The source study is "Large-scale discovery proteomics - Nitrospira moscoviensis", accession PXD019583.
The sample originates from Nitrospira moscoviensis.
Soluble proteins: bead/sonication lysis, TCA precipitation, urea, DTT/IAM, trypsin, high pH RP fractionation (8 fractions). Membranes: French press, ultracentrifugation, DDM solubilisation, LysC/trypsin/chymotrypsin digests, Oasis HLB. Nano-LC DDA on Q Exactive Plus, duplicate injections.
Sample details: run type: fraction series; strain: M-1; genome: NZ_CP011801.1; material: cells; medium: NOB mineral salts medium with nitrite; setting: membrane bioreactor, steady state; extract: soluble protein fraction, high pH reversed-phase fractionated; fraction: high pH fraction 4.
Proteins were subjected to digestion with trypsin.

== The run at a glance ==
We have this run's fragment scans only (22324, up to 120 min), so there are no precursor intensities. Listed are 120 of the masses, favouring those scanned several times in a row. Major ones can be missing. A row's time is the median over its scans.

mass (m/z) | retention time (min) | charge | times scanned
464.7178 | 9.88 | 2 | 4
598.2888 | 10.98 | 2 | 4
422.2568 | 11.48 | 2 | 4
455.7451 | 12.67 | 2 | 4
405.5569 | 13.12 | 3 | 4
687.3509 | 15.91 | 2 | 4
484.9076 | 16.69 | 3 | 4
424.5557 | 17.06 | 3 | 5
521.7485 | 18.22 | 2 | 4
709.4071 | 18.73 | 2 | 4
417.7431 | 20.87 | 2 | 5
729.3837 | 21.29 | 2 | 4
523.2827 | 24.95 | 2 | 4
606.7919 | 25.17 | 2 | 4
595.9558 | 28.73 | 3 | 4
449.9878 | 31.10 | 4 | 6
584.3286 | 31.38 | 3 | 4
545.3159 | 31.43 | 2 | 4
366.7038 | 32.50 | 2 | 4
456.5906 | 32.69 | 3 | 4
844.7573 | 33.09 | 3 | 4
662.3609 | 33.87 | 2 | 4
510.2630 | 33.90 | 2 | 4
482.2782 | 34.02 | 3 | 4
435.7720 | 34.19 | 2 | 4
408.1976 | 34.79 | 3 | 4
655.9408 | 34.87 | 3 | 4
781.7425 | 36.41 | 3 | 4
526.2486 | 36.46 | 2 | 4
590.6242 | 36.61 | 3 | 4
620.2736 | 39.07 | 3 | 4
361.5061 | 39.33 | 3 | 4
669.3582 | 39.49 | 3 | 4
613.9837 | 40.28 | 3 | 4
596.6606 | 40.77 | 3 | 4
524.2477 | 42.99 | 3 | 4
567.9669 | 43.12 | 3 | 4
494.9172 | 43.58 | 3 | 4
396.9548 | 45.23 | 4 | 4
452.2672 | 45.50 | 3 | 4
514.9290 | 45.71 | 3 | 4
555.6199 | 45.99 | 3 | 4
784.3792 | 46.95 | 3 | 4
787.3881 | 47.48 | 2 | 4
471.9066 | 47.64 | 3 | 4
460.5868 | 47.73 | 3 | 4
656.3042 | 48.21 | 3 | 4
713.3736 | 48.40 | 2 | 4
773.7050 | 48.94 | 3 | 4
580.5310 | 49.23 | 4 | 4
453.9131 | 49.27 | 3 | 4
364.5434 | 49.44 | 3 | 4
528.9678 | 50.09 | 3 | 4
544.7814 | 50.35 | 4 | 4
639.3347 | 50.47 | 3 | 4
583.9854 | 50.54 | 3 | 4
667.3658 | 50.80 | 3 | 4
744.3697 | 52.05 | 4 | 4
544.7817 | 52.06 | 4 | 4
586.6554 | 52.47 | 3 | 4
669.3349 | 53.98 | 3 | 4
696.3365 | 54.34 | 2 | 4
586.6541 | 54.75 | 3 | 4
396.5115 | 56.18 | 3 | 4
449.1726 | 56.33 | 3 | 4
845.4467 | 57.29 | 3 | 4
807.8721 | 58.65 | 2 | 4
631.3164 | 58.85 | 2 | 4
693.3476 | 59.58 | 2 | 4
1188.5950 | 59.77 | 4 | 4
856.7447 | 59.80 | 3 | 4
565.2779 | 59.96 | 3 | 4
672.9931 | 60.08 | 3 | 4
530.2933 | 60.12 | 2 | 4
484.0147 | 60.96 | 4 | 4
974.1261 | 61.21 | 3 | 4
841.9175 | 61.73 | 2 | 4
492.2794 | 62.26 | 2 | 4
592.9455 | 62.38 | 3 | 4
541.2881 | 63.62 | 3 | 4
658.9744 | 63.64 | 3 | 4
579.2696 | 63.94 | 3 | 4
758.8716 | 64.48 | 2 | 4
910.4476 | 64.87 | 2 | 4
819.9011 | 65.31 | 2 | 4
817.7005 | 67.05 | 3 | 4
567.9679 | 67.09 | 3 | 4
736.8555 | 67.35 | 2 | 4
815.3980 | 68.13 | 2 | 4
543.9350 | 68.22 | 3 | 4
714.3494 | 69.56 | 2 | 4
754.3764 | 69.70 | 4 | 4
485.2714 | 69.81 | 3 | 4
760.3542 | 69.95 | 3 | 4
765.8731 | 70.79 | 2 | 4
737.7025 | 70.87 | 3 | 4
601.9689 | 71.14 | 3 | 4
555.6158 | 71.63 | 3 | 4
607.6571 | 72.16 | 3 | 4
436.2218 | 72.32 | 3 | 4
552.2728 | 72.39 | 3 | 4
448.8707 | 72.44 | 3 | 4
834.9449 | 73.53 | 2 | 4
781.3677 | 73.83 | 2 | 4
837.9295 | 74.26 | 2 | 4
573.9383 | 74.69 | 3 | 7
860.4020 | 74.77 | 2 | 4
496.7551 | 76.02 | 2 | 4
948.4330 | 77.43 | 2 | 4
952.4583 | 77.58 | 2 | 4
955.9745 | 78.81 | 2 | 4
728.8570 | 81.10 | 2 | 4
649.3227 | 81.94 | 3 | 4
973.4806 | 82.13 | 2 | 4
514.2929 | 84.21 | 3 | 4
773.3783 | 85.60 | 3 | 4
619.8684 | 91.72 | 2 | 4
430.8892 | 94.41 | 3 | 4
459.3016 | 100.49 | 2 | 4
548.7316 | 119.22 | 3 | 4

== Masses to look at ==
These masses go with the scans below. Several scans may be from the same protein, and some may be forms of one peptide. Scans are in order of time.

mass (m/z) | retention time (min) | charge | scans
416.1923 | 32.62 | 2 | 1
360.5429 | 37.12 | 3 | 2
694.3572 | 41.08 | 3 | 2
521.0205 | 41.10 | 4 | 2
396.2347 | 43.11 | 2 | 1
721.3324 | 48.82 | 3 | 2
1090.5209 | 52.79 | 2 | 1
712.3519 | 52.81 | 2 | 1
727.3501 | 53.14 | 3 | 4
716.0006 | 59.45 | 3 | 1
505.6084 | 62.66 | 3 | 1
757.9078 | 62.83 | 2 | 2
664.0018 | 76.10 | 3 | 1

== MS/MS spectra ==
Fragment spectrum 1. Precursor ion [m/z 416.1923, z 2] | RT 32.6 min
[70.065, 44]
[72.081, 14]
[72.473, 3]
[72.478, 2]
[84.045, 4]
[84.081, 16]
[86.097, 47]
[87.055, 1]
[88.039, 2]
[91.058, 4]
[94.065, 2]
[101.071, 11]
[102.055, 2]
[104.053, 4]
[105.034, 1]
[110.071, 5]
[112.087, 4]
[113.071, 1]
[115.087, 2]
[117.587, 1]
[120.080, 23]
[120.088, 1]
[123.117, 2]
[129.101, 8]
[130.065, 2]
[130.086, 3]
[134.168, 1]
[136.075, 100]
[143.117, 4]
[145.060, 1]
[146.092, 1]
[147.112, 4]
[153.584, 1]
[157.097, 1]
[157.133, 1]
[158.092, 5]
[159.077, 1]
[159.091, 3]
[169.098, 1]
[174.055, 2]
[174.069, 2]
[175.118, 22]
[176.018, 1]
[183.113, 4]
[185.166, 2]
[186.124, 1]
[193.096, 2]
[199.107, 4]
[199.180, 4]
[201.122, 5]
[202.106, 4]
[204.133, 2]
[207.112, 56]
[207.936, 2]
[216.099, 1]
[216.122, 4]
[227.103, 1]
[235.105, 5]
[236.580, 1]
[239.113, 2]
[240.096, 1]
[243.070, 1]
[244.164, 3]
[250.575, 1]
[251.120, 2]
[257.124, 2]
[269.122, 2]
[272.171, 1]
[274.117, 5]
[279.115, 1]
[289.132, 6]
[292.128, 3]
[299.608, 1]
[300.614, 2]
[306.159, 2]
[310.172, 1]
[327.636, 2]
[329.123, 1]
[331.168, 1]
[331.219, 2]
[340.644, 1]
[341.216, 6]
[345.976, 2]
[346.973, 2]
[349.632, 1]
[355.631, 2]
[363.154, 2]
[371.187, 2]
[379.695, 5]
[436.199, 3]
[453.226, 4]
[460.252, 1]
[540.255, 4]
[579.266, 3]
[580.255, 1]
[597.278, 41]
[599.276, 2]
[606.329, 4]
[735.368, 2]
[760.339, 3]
Annotated peaks:
* 175.118 = y1
* 306.159 = y2
* 453.226 = y3
* 540.255 = y4
* 597.278 = y5
* 760.339 = y6
* 235.105 = b2
* 292.128 = b3
* 158.092 = y1-NH3
* 289.132 = y2-NH3
* 436.199 = y3-NH3
* 579.266 = y5-H2O
* 580.255 = y5-NH3
* 274.117 = b3-H2O
* 207.112 = a2
* 145.060 = int. GS
* 251.120 = int. FM-CO
* 279.115 = int. FM
* 104.053 = imm M
* 112.087 = imm R-NH3
* 120.080 = imm F
* 136.075 = imm Y
Likeliest peptide: AYGSFMR (confident, 99%)

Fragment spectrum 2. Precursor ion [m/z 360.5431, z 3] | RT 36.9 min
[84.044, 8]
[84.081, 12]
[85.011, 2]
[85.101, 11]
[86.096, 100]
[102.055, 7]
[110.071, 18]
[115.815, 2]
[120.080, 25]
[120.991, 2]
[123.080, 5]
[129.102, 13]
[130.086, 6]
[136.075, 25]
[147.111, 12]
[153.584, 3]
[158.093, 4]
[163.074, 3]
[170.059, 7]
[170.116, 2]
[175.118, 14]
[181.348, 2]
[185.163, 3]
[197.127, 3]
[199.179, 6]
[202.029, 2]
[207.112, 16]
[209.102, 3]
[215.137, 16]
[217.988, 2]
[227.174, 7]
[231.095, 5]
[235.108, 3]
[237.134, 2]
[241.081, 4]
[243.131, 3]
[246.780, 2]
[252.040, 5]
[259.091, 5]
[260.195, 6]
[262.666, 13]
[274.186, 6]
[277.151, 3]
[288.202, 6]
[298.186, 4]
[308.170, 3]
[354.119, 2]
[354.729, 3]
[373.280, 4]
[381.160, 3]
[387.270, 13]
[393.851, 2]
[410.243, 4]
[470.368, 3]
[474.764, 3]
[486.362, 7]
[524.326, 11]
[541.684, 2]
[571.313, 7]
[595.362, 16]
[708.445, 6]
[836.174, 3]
Annotated peaks:
* 175.118 = y1
* 288.202 = y2
* 387.270 = y3
* 524.326 = y4
* 262.666 = y4²⁺
* 595.362 = y5
* 298.186 = y5²⁺
* 708.445 = y6
* 354.729 = y6²⁺
* 243.131 = b2
* 158.093 = y1-NH3
* 410.243 = y7-H2O²⁺
* 474.764 = y8-H2O²⁺
* 215.137 = a2
* 209.102 = int. AH
* 231.095 = int. EE-CO
* 237.134 = int. HV
* 241.081 = int. EE-H2O
* 259.091 = int. EE
* 308.170 = int. AHV
* 84.044 = imm E-H2O
* 86.096 = imm L/I
* 102.055 = imm E
* 110.071 = imm H
Likeliest peptide: LEEIAHVLR (confident, 99%)

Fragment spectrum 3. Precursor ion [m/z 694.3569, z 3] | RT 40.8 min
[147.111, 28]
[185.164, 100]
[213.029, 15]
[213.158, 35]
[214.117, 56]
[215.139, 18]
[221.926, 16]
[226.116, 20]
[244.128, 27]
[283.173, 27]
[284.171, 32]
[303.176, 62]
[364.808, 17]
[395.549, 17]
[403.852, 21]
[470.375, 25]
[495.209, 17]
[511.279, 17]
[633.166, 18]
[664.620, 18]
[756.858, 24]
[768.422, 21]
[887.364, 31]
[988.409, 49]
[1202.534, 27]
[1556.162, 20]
Annotated peaks:
* 147.111 = y1
* 284.171 = y2
* 887.364 = y7
* 988.409 = y8
* 1202.534 = y10
* 756.858 = y14²⁺
* 213.158 = b2
* 185.164 = a2
* 214.117 = int. GGV
* 215.139 = int. TI
* 244.128 = int. DK
* 283.173 = int. KPG
Likeliest peptide: VLIDKPGGVTITDC(+57.02)EQAHK (probable, 90%)

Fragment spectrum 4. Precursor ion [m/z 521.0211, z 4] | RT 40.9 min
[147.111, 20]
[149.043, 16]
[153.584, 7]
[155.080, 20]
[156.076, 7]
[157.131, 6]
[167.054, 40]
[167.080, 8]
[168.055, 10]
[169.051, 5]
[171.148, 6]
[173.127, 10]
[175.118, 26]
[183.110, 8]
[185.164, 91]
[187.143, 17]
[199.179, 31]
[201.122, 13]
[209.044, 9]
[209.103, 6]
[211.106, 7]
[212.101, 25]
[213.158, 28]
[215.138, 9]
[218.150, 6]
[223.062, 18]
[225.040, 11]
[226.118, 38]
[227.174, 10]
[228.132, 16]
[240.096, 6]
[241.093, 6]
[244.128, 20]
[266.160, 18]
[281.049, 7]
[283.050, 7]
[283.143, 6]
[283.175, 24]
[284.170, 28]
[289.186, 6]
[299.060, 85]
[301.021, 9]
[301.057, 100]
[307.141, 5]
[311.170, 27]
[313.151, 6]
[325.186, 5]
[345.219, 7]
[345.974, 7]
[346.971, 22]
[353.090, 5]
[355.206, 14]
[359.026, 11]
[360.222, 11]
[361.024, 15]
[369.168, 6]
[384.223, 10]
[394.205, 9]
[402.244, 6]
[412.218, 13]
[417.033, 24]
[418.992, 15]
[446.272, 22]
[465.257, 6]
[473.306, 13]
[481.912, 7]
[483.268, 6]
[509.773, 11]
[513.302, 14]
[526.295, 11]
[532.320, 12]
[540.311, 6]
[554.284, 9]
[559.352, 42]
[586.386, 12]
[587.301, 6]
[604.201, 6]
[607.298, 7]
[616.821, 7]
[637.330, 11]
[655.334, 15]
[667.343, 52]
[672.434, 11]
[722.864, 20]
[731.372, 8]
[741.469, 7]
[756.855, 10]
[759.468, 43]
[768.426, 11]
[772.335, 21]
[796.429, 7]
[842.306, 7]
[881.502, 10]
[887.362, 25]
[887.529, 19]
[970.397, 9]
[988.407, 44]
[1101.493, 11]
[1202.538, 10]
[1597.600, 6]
The same neutral mass as scan 3, in a different charge state and at about the same time. The peaks in common include scan 3's b2, y1, y2, y7, y8, y10 and y14²⁺.
Annotated peaks:
* 147.111 = y1
* 284.170 = y2
* 355.206 = y3
* 483.268 = y4
* 772.335 = y6
* 887.362 = y7
* 988.407 = y8
* 1101.493 = y9
* 1202.538 = y10
* 756.855 = y14²⁺
* 213.158 = b2
* 266.160 = y2-H2O
* 465.257 = y4-H2O
* 970.397 = y8-H2O
* 185.164 = a2
Likeliest peptide: VLIDKPGGVTITDC(+57.02)EQAHK (confident, 99%)

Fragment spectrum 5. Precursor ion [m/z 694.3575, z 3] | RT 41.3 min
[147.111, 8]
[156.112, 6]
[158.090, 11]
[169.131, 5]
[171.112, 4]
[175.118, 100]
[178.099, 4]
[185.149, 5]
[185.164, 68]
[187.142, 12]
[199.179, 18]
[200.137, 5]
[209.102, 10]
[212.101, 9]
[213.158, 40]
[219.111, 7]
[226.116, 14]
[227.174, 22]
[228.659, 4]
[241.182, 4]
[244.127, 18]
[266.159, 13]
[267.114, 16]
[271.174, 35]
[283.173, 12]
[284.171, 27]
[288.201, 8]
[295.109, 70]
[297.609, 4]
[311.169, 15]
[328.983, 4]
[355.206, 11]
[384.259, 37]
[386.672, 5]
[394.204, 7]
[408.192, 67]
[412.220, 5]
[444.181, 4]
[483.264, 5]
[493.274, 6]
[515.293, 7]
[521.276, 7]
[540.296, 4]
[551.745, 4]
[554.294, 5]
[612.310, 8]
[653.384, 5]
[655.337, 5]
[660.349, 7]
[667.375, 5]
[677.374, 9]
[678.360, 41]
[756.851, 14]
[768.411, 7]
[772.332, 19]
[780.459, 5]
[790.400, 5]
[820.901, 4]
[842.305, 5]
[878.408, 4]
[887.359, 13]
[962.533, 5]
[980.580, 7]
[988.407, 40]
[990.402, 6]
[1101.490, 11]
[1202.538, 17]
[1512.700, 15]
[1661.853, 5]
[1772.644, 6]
Same precursor as scan 3 and at about the same time. Shared peaks include that scan's b2, y1, y2, y7, y8, y10 and y14²⁺.
Annotated peaks:
* 147.111 = y1
* 284.171 = y2
* 355.206 = y3
* 483.264 = y4
* 612.310 = y5
* 772.332 = y6
* 386.672 = y6²⁺
* 887.359 = y7
* 444.181 = y7²⁺
* 988.407 = y8
* 1101.490 = y9
* 1202.538 = y10
* 1512.700 = y14
* 756.851 = y14²⁺
* 820.901 = y15²⁺
* 878.408 = y16²⁺
* 213.158 = b2
* 780.459 = b8
* 980.580 = b10
* 266.159 = y2-H2O
* 185.164 = a2
* 212.101 = int. PGG
* 283.173 = int. KPG
* 311.169 = int. PGGV
Likeliest peptide: VLIDKPGGVTITDC(+57.02)EQAHK (confident, 99%)

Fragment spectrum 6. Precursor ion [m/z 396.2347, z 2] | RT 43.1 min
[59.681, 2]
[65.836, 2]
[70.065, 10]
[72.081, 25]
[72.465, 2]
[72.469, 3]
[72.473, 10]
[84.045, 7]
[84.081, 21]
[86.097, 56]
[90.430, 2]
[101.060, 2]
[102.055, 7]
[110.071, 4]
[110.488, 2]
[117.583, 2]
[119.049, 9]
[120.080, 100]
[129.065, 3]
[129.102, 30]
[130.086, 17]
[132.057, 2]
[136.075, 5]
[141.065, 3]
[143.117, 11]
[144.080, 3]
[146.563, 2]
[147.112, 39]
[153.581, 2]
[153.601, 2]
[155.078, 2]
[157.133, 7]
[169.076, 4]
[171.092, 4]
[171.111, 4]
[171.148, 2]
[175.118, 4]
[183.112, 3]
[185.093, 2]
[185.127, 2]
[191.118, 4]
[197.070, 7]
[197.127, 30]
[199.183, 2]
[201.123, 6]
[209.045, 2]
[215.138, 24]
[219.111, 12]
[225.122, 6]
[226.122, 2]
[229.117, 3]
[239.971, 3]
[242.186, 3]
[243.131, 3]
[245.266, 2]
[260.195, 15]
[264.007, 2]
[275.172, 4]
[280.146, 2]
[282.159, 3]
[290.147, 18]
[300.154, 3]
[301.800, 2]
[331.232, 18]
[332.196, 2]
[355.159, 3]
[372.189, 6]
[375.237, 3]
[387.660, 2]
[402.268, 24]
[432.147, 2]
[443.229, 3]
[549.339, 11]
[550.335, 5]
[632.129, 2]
Annotated peaks:
* 147.112 = y1
* 260.195 = y2
* 331.232 = y3
* 402.268 = y4
* 549.339 = y5
* 275.172 = y5²⁺
* 243.131 = b2
* 129.102 = y1-H2O
* 130.086 = y1-NH3
* 242.186 = y2-H2O
* 225.122 = b2-H2O
* 372.189 = b3-H2O
* 443.229 = b4-H2O
* 102.055 = a1
* 215.138 = a2
* 157.133 = int. AI-CO
* 185.127 = int. AI
* 191.118 = int. FA-CO
* 219.111 = int. FA
* 290.147 = int. FAA
* 332.196 = int. LFA
* 84.045 = imm E-H2O
* 84.081 = imm K-NH3
* 86.097 = imm L/I
* 120.080 = imm F
Likeliest peptide: ELFAAIK (confident, 99%)

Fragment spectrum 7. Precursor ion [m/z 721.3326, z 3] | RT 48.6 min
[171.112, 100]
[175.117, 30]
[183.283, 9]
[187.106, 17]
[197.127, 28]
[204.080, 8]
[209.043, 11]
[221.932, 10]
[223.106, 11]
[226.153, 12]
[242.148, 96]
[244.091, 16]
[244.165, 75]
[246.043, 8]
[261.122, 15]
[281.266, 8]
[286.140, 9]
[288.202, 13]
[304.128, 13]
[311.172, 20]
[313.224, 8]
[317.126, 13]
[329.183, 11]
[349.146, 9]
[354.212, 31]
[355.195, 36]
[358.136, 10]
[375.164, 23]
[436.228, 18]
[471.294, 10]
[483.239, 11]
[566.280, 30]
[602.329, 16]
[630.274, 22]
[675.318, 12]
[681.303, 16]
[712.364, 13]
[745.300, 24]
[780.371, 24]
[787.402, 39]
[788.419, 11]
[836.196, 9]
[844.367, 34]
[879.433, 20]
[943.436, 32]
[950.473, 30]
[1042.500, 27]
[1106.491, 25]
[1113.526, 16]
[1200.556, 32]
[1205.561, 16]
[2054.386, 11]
Annotated peaks:
* 175.117 = y1
* 483.239 = y4
* 630.274 = y5
* 745.300 = y6
* 844.367 = y7
* 943.436 = y8
* 1106.491 = y9
* 1205.561 = y10
* 675.318 = y12²⁺
* 171.112 = b2
* 242.148 = b3
* 681.303 = y6-CH4SO
* 780.371 = y7-CH4SO
* 879.433 = y8-CH4SO
* 1042.500 = y9-CH4SO
* 286.140 = int. AVD
* 358.136 = int. DQN
Likeliest peptide: GIAVDQNDGSVYVVDM(+15.99)GNHR (confident, 99%)
Likely co-fragmented peptide: AAVSYYGQMVQPK (2+, m/z 721.36): y2 244.165, y5 602.329, y7 787.402, y8 950.473, y9 1113.526, y10 1200.556

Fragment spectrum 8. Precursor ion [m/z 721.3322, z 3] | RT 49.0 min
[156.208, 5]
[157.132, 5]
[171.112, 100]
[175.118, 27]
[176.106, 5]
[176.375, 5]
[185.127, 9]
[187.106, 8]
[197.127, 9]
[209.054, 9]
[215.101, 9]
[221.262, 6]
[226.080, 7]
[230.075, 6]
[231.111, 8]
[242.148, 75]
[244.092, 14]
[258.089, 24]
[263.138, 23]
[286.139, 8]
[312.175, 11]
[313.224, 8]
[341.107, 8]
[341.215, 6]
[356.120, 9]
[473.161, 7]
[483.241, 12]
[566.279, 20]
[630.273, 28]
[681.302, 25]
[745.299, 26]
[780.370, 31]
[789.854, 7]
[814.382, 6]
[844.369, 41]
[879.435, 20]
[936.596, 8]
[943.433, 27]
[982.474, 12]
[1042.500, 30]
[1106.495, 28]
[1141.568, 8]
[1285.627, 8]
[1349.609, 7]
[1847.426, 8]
Same precursor as scan 7 and at about the same time. Shared peaks include that scan's b3, y1, y4, y5, y6, y7, y8 and y9.
Annotated peaks:
* 175.118 = y1
* 312.175 = y2
* 483.241 = y4
* 630.273 = y5
* 745.299 = y6
* 844.369 = y7
* 943.433 = y8
* 1106.495 = y9
* 1349.609 = y12
* 789.854 = y14²⁺
* 171.112 = b2
* 242.148 = b3
* 341.215 = b4
* 566.279 = y5-CH4SO
* 681.302 = y6-CH4SO
* 780.370 = y7-CH4SO
* 879.435 = y8-CH4SO
* 1042.500 = y9-CH4SO
* 1141.568 = y10-CH4SO
* 1285.627 = y12-CH4SO
* 313.224 = a4
* 157.132 = int. IA-CO
* 185.127 = int. IA
* 187.106 = int. SV
* 215.101 = int. VD
* 230.075 = int. ND
* 244.092 = int. DQ
* 263.138 = int. VY
* 286.139 = int. AVD
* 473.161 = int. DQND
Likeliest peptide: GIAVDQNDGSVYVVDM(+15.99)GNHR (confident, 99%)

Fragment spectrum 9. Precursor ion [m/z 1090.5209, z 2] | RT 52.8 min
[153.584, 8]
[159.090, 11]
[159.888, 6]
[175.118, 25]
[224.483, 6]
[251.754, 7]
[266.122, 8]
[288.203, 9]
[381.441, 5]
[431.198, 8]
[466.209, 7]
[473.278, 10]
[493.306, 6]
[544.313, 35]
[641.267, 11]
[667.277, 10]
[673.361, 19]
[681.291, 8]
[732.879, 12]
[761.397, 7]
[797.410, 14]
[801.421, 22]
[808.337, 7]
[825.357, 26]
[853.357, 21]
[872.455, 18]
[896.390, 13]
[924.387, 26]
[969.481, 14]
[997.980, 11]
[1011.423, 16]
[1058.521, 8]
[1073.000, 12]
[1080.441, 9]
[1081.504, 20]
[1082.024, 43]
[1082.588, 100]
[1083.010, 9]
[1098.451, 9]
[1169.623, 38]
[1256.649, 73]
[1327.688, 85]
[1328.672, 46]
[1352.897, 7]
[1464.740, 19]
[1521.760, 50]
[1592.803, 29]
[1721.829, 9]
Annotated peaks:
* 175.118 = y1
* 288.203 = y2
* 473.278 = y4
* 544.313 = y5
* 673.361 = y6
* 801.421 = y7
* 872.455 = y8
* 1082.588 = y10
* 1169.623 = y11
* 1256.649 = y12
* 1327.688 = y13
* 1464.740 = y14
* 732.879 = y14²⁺
* 1521.760 = y15
* 761.397 = y15²⁺
* 1592.803 = y16
* 1721.829 = y17
* 853.357 = b9
* 924.387 = b10
* 1011.423 = b11
* 1098.451 = b12
* 641.267 = b7-H2O
* 1080.441 = b12-H2O
* 825.357 = a9
* 896.390 = a10
* 1081.504 = prec-H2O²⁺
* 1082.024 = prec-NH3²⁺
* 266.122 = int. AGH
* 159.090 = imm W
Likeliest peptide: WGGSAEAGHASSPLAQEAGQLR (confident, 99%)

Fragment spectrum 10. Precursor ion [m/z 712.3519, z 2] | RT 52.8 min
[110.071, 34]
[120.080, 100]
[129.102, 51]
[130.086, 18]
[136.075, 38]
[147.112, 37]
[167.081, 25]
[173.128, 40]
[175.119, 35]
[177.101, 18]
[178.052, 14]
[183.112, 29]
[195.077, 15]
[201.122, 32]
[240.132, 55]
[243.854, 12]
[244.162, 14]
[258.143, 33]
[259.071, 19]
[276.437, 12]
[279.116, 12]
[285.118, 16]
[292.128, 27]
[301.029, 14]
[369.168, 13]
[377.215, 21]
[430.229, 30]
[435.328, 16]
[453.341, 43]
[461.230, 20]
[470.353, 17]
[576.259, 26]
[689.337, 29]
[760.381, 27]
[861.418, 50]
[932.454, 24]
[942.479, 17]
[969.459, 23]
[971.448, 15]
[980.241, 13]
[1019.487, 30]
Annotated peaks:
* 147.112 = y1
* 461.230 = y4
* 576.259 = y5
* 689.337 = y6
* 760.381 = y7
* 861.418 = y8
* 932.454 = y9
* 1019.487 = y10
* 201.122 = b2
* 258.143 = b3
* 129.102 = y1-H2O
* 130.086 = y1-NH3
* 183.112 = b2-H2O
* 240.132 = b3-H2O
* 173.128 = a2
* 292.128 = int. SGF
* 120.080 = imm F
Likeliest peptide: LSGFSATALDNAEK (confident, 99%)

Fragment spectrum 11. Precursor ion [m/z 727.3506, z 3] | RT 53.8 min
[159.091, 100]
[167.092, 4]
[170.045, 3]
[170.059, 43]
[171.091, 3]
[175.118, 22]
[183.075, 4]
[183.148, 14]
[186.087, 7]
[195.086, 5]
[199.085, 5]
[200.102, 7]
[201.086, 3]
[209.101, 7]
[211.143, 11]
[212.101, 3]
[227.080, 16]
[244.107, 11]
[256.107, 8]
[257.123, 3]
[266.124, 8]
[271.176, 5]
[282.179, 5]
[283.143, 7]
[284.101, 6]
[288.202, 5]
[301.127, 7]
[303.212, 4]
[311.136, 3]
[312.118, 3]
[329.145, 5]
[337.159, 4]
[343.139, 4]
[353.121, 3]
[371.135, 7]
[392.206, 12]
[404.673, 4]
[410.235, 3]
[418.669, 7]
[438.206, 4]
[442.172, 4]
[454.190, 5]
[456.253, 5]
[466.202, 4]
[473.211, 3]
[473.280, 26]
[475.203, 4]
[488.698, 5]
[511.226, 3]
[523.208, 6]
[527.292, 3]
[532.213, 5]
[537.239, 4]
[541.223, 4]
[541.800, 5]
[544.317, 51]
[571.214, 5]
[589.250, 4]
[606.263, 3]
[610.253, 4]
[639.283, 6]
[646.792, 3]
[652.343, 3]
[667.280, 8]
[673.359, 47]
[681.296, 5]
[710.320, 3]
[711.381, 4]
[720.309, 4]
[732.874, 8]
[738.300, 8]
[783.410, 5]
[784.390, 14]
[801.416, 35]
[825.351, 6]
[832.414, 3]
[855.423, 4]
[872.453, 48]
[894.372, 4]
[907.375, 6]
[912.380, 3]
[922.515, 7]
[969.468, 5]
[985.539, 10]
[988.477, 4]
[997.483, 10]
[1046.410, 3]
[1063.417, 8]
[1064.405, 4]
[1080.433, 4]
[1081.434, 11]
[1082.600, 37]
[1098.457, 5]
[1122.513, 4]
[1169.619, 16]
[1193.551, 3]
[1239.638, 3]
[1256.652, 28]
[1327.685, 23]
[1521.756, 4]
Same neutral mass as scan 9, in a different charge state. Recurring here: scan 9's y6, y7, y8, y11, y12, y13, y14²⁺ and y15.
Annotated peaks:
* 175.118 = y1
* 288.202 = y2
* 473.280 = y4
* 544.317 = y5
* 673.359 = y6
* 801.416 = y7
* 872.453 = y8
* 985.539 = y9
* 541.800 = y10²⁺
* 1169.619 = y11
* 1256.652 = y12
* 1327.685 = y13
* 732.874 = y14²⁺
* 1521.756 = y15
* 997.483 = y21²⁺
* 244.107 = b2
* 301.127 = b3
* 1098.457 = b12
* 271.176 = y2-NH3
* 456.253 = y4-NH3
* 527.292 = y5-NH3
* 783.410 = y7-H2O
* 784.390 = y7-NH3
* 392.206 = y7-H2O²⁺
* 855.423 = y8-NH3
* 988.477 = y21-H2O²⁺
* 1080.433 = b12-H2O
* 589.250 = b13-H2O²⁺
* 167.092 = int. GH-CO
* 183.075 = int. AE-H2O
* 183.148 = int. PL-CO
* 186.087 = int. GQ
* 195.086 = int. GH
* 200.102 = int. AQ
* 201.086 = int. AE
* 209.101 = int. HA
* 211.143 = int. PL
* 257.123 = int. AGQ
* 266.124 = int. AGH
* 282.179 = int. PLA
* 329.145 = int. AQE
* 337.159 = int. AGHA
* 410.235 = int. PLAQ
* 159.091 = imm W
Likeliest peptide: WGGSAEAGHASSPLAQEAGQLR (confident, 99%)

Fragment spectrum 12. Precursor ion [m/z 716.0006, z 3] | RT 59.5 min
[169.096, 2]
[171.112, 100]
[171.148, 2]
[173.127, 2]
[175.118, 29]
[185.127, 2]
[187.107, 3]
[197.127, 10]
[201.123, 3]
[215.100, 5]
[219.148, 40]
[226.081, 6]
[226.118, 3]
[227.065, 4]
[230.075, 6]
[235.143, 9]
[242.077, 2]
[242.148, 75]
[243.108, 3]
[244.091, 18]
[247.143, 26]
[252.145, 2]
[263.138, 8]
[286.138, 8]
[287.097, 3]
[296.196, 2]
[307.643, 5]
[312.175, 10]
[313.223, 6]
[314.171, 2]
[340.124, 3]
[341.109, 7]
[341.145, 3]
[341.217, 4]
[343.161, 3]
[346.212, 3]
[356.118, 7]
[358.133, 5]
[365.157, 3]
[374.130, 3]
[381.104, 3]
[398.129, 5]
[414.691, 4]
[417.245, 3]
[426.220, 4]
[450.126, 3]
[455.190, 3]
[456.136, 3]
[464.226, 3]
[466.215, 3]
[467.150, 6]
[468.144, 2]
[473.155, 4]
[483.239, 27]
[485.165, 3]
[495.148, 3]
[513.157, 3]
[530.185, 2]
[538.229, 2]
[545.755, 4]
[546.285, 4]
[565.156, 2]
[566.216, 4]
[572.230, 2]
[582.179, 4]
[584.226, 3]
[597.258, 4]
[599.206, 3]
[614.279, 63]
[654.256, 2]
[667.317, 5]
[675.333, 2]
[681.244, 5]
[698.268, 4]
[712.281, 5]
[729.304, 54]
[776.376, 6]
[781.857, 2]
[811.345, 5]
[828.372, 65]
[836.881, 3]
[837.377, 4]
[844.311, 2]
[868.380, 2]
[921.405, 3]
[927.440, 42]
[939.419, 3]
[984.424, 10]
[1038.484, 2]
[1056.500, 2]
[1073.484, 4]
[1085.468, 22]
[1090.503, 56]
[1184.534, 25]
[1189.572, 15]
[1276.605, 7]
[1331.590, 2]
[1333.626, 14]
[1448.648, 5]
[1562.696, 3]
Relative to scan 8, the neutral mass is about 15.99 Da lighter. Shared peaks include that scan's b2, b3, b4, y1, y2 and y4. Moved by the same mass: that scan's y5 to 614.279, y6 to 729.304, y7 to 828.372, y8 to 927.440, y9 to 1090.503.
Annotated peaks:
* 175.118 = y1
* 312.175 = y2
* 426.220 = y3
* 483.239 = y4
* 614.279 = y5
* 307.643 = y5²⁺
* 729.304 = y6
* 365.157 = y6²⁺
* 828.372 = y7
* 414.691 = y7²⁺
* 927.440 = y8
* 464.226 = y8²⁺
* 1090.503 = y9
* 545.755 = y9²⁺
* 1189.572 = y10
* 1276.605 = y11
* 1333.626 = y12
* 667.317 = y12²⁺
* 1448.648 = y13
* 1562.696 = y14
* 781.857 = y14²⁺
* 171.112 = b2
* 242.148 = b3
* 341.217 = b4
* 1056.500 = b11
* 466.215 = y4-NH3
* 597.258 = y5-NH3
* 712.281 = y6-NH3
* 811.345 = y7-NH3
* 1073.484 = y9-NH3
* 836.881 = y15-H2O²⁺
* 939.419 = b10-H2O
* 1038.484 = b11-H2O
* 313.223 = a4
* 169.096 = int. SV-H2O
* 185.127 = int. IA
* 187.107 = int. SV
* 215.100 = int. VD
* 230.075 = int. ND
* 235.143 = int. VY-CO
* 243.108 = int. QN
* 244.091 = int. DQ
* 263.138 = int. VY
* 286.138 = int. AVD
* 287.097 = int. NDG
* 314.171 = int. VVD
* 343.161 = int. VDQ
* 358.133 = int. DQN
* 374.130 = int. NDGS
* 837.377 = y15-H2O²⁺ 13C
Likeliest peptide: GIAVDQNDGSVYVVDMGNHR (confident, 99%)

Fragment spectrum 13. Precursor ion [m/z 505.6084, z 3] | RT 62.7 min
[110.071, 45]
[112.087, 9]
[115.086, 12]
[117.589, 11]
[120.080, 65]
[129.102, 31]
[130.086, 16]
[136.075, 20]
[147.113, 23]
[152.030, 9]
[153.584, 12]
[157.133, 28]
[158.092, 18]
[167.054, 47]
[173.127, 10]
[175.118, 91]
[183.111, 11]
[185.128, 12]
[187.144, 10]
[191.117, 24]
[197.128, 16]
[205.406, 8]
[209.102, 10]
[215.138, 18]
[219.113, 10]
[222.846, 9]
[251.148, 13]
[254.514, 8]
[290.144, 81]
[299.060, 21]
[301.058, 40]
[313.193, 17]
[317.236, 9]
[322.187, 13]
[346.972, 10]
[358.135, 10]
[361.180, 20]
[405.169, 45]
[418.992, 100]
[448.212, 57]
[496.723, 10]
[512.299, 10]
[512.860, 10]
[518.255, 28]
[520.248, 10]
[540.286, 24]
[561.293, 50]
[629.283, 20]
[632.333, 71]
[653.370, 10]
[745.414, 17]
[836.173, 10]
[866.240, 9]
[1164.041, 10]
Annotated peaks:
* 175.118 = y1
* 361.180 = y3
* 448.212 = y4
* 561.293 = y5
* 632.333 = y6
* 745.414 = y7
* 215.138 = b2
* 158.092 = y1-NH3
* 197.128 = b2-H2O
* 187.144 = a2
* 358.135 = int. QDN
* 112.087 = imm R-NH3
Likeliest peptide: ITVQDNVLAISGER (confident, 99%)
Likely co-fragmented peptide: AFLHALESQIDDR (3+, m/z 505.59): b2 219.113, y2 290.144, y3 405.169, y4 518.255, b5 540.286, b6 653.370

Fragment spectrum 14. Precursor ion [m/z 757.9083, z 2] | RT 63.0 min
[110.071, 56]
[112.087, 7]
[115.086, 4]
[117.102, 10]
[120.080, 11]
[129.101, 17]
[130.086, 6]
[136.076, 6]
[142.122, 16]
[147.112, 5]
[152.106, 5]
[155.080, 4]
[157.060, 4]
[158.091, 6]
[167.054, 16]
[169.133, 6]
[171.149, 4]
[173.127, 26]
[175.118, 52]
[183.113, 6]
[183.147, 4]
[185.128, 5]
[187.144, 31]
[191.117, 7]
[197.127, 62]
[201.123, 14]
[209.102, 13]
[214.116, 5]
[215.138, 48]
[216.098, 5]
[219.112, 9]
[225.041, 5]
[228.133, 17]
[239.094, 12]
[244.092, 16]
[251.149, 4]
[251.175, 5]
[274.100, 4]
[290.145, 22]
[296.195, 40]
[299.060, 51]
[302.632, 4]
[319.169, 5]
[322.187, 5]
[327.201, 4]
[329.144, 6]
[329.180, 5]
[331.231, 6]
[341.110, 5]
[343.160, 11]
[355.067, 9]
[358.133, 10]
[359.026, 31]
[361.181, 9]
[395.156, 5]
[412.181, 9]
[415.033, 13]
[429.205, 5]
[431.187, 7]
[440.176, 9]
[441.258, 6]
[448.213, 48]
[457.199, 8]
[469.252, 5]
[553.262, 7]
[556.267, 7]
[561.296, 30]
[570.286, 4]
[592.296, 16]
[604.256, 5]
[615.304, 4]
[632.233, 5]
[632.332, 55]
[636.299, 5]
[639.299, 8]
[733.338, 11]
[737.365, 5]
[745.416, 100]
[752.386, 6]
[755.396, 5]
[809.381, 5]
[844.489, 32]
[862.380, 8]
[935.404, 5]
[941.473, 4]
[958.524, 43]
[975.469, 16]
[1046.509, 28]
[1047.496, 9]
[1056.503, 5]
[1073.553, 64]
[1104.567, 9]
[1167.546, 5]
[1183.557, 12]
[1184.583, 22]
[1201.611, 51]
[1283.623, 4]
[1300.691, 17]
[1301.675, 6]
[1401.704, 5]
Same neutral mass as scan 13, in a different charge state and at about the same time. Recurring here: that scan's b2, y1, y3, y4, y5, y6 and y7.
Annotated peaks:
* 175.118 = y1
* 361.181 = y3
* 448.213 = y4
* 561.296 = y5
* 632.332 = y6
* 745.416 = y7
* 844.489 = y8
* 958.524 = y9
* 1073.553 = y10
* 1201.611 = y11
* 215.138 = b2
* 158.091 = y1-NH3
* 431.187 = y4-NH3
* 615.304 = y6-NH3
* 1184.583 = y11-NH3
* 197.127 = b2-H2O
* 296.195 = b3-H2O
* 752.386 = b7-H2O
* 187.144 = a2
* 173.127 = int. TV-CO
* 183.113 = int. TV-H2O
* 185.128 = int. LA
* 201.123 = int. TV
* 214.116 = int. NV
* 216.098 = int. QD-CO
* 228.133 = int. VQ
* 244.092 = int. QD
* 274.100 = int. SGE
* 327.201 = int. NVL
* 329.144 = int. DNV
* 329.180 = int. TVQ
* 343.160 = int. VQD
* 358.133 = int. QDN
* 457.199 = int. VQDN
* 112.087 = imm R-NH3
Likeliest peptide: ITVQDNVLAISGER (confident, 99%)

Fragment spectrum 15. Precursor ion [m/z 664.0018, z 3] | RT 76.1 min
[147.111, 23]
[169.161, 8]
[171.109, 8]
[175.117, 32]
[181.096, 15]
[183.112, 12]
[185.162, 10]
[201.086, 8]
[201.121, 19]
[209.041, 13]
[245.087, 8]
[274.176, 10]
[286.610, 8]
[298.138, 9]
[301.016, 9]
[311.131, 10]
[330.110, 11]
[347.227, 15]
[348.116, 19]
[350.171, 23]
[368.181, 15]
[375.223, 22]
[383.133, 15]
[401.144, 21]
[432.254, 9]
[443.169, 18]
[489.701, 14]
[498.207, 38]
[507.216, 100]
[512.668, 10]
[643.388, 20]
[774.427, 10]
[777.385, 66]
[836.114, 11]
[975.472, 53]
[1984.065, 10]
Annotated peaks: none made
Likeliest peptide: no reliable match

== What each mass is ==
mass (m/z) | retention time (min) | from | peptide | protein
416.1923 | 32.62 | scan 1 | AYGSFMR | Heat shock protein, Hsp20 family (A0A0K2GI74)
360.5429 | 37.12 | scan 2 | LEEIAHVLR | rpoD
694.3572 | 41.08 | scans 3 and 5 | VLIDKPGGVTITDC(+57.02)EQAHK | yhbC
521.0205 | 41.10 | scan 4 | VLIDKPGGVTITDC(+57.02)EQAHK | yhbC
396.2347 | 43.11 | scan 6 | ELFAAIK | rpoD
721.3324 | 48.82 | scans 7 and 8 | GIAVDQNDGSVYVVDM(+15.99)GNHR | Putative NHL repeat protein (A0A0K2G9Z7)
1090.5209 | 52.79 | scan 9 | WGGSAEAGHASSPLAQEAGQLR | Putative NHL repeat protein (A0A0K2G9Z7)
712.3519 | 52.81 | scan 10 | LSGFSATALDNAEK | rpoD
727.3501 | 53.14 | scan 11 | WGGSAEAGHASSPLAQEAGQLR | Putative NHL repeat protein (A0A0K2G9Z7)
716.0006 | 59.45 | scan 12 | GIAVDQNDGSVYVVDMGNHR | Putative NHL repeat protein (A0A0K2G9Z7)
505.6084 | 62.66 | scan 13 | ITVQDNVLAISGER | Heat shock protein, Hsp20 family (A0A0K2GI74)
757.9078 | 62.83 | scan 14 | ITVQDNVLAISGER | Heat shock protein, Hsp20 family (A0A0K2GI74)
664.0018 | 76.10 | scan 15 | unknown | -

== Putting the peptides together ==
- Scans 1, 13 and 14: 2 peptides of Heat shock protein, Hsp20 family (NITMOv2_3932, A0A0K2GI74). These scans cover residues 79-92 and 109-115 of its 157 residues.
- Scans 2, 6 and 10: 3 peptides of RNA polymerase sigma factor (rpoD, A0A0K2G796). These scans cover residues 143-156, 301-309 and 425-431 of its 431 residues.
- Scans 7, 8, 9, 11 and 12: 2 peptides of Putative NHL repeat protein (NITMOv2_1342, A0A0K2G9Z7). These scans cover residues 829-848 and 866-887 of its 989 residues.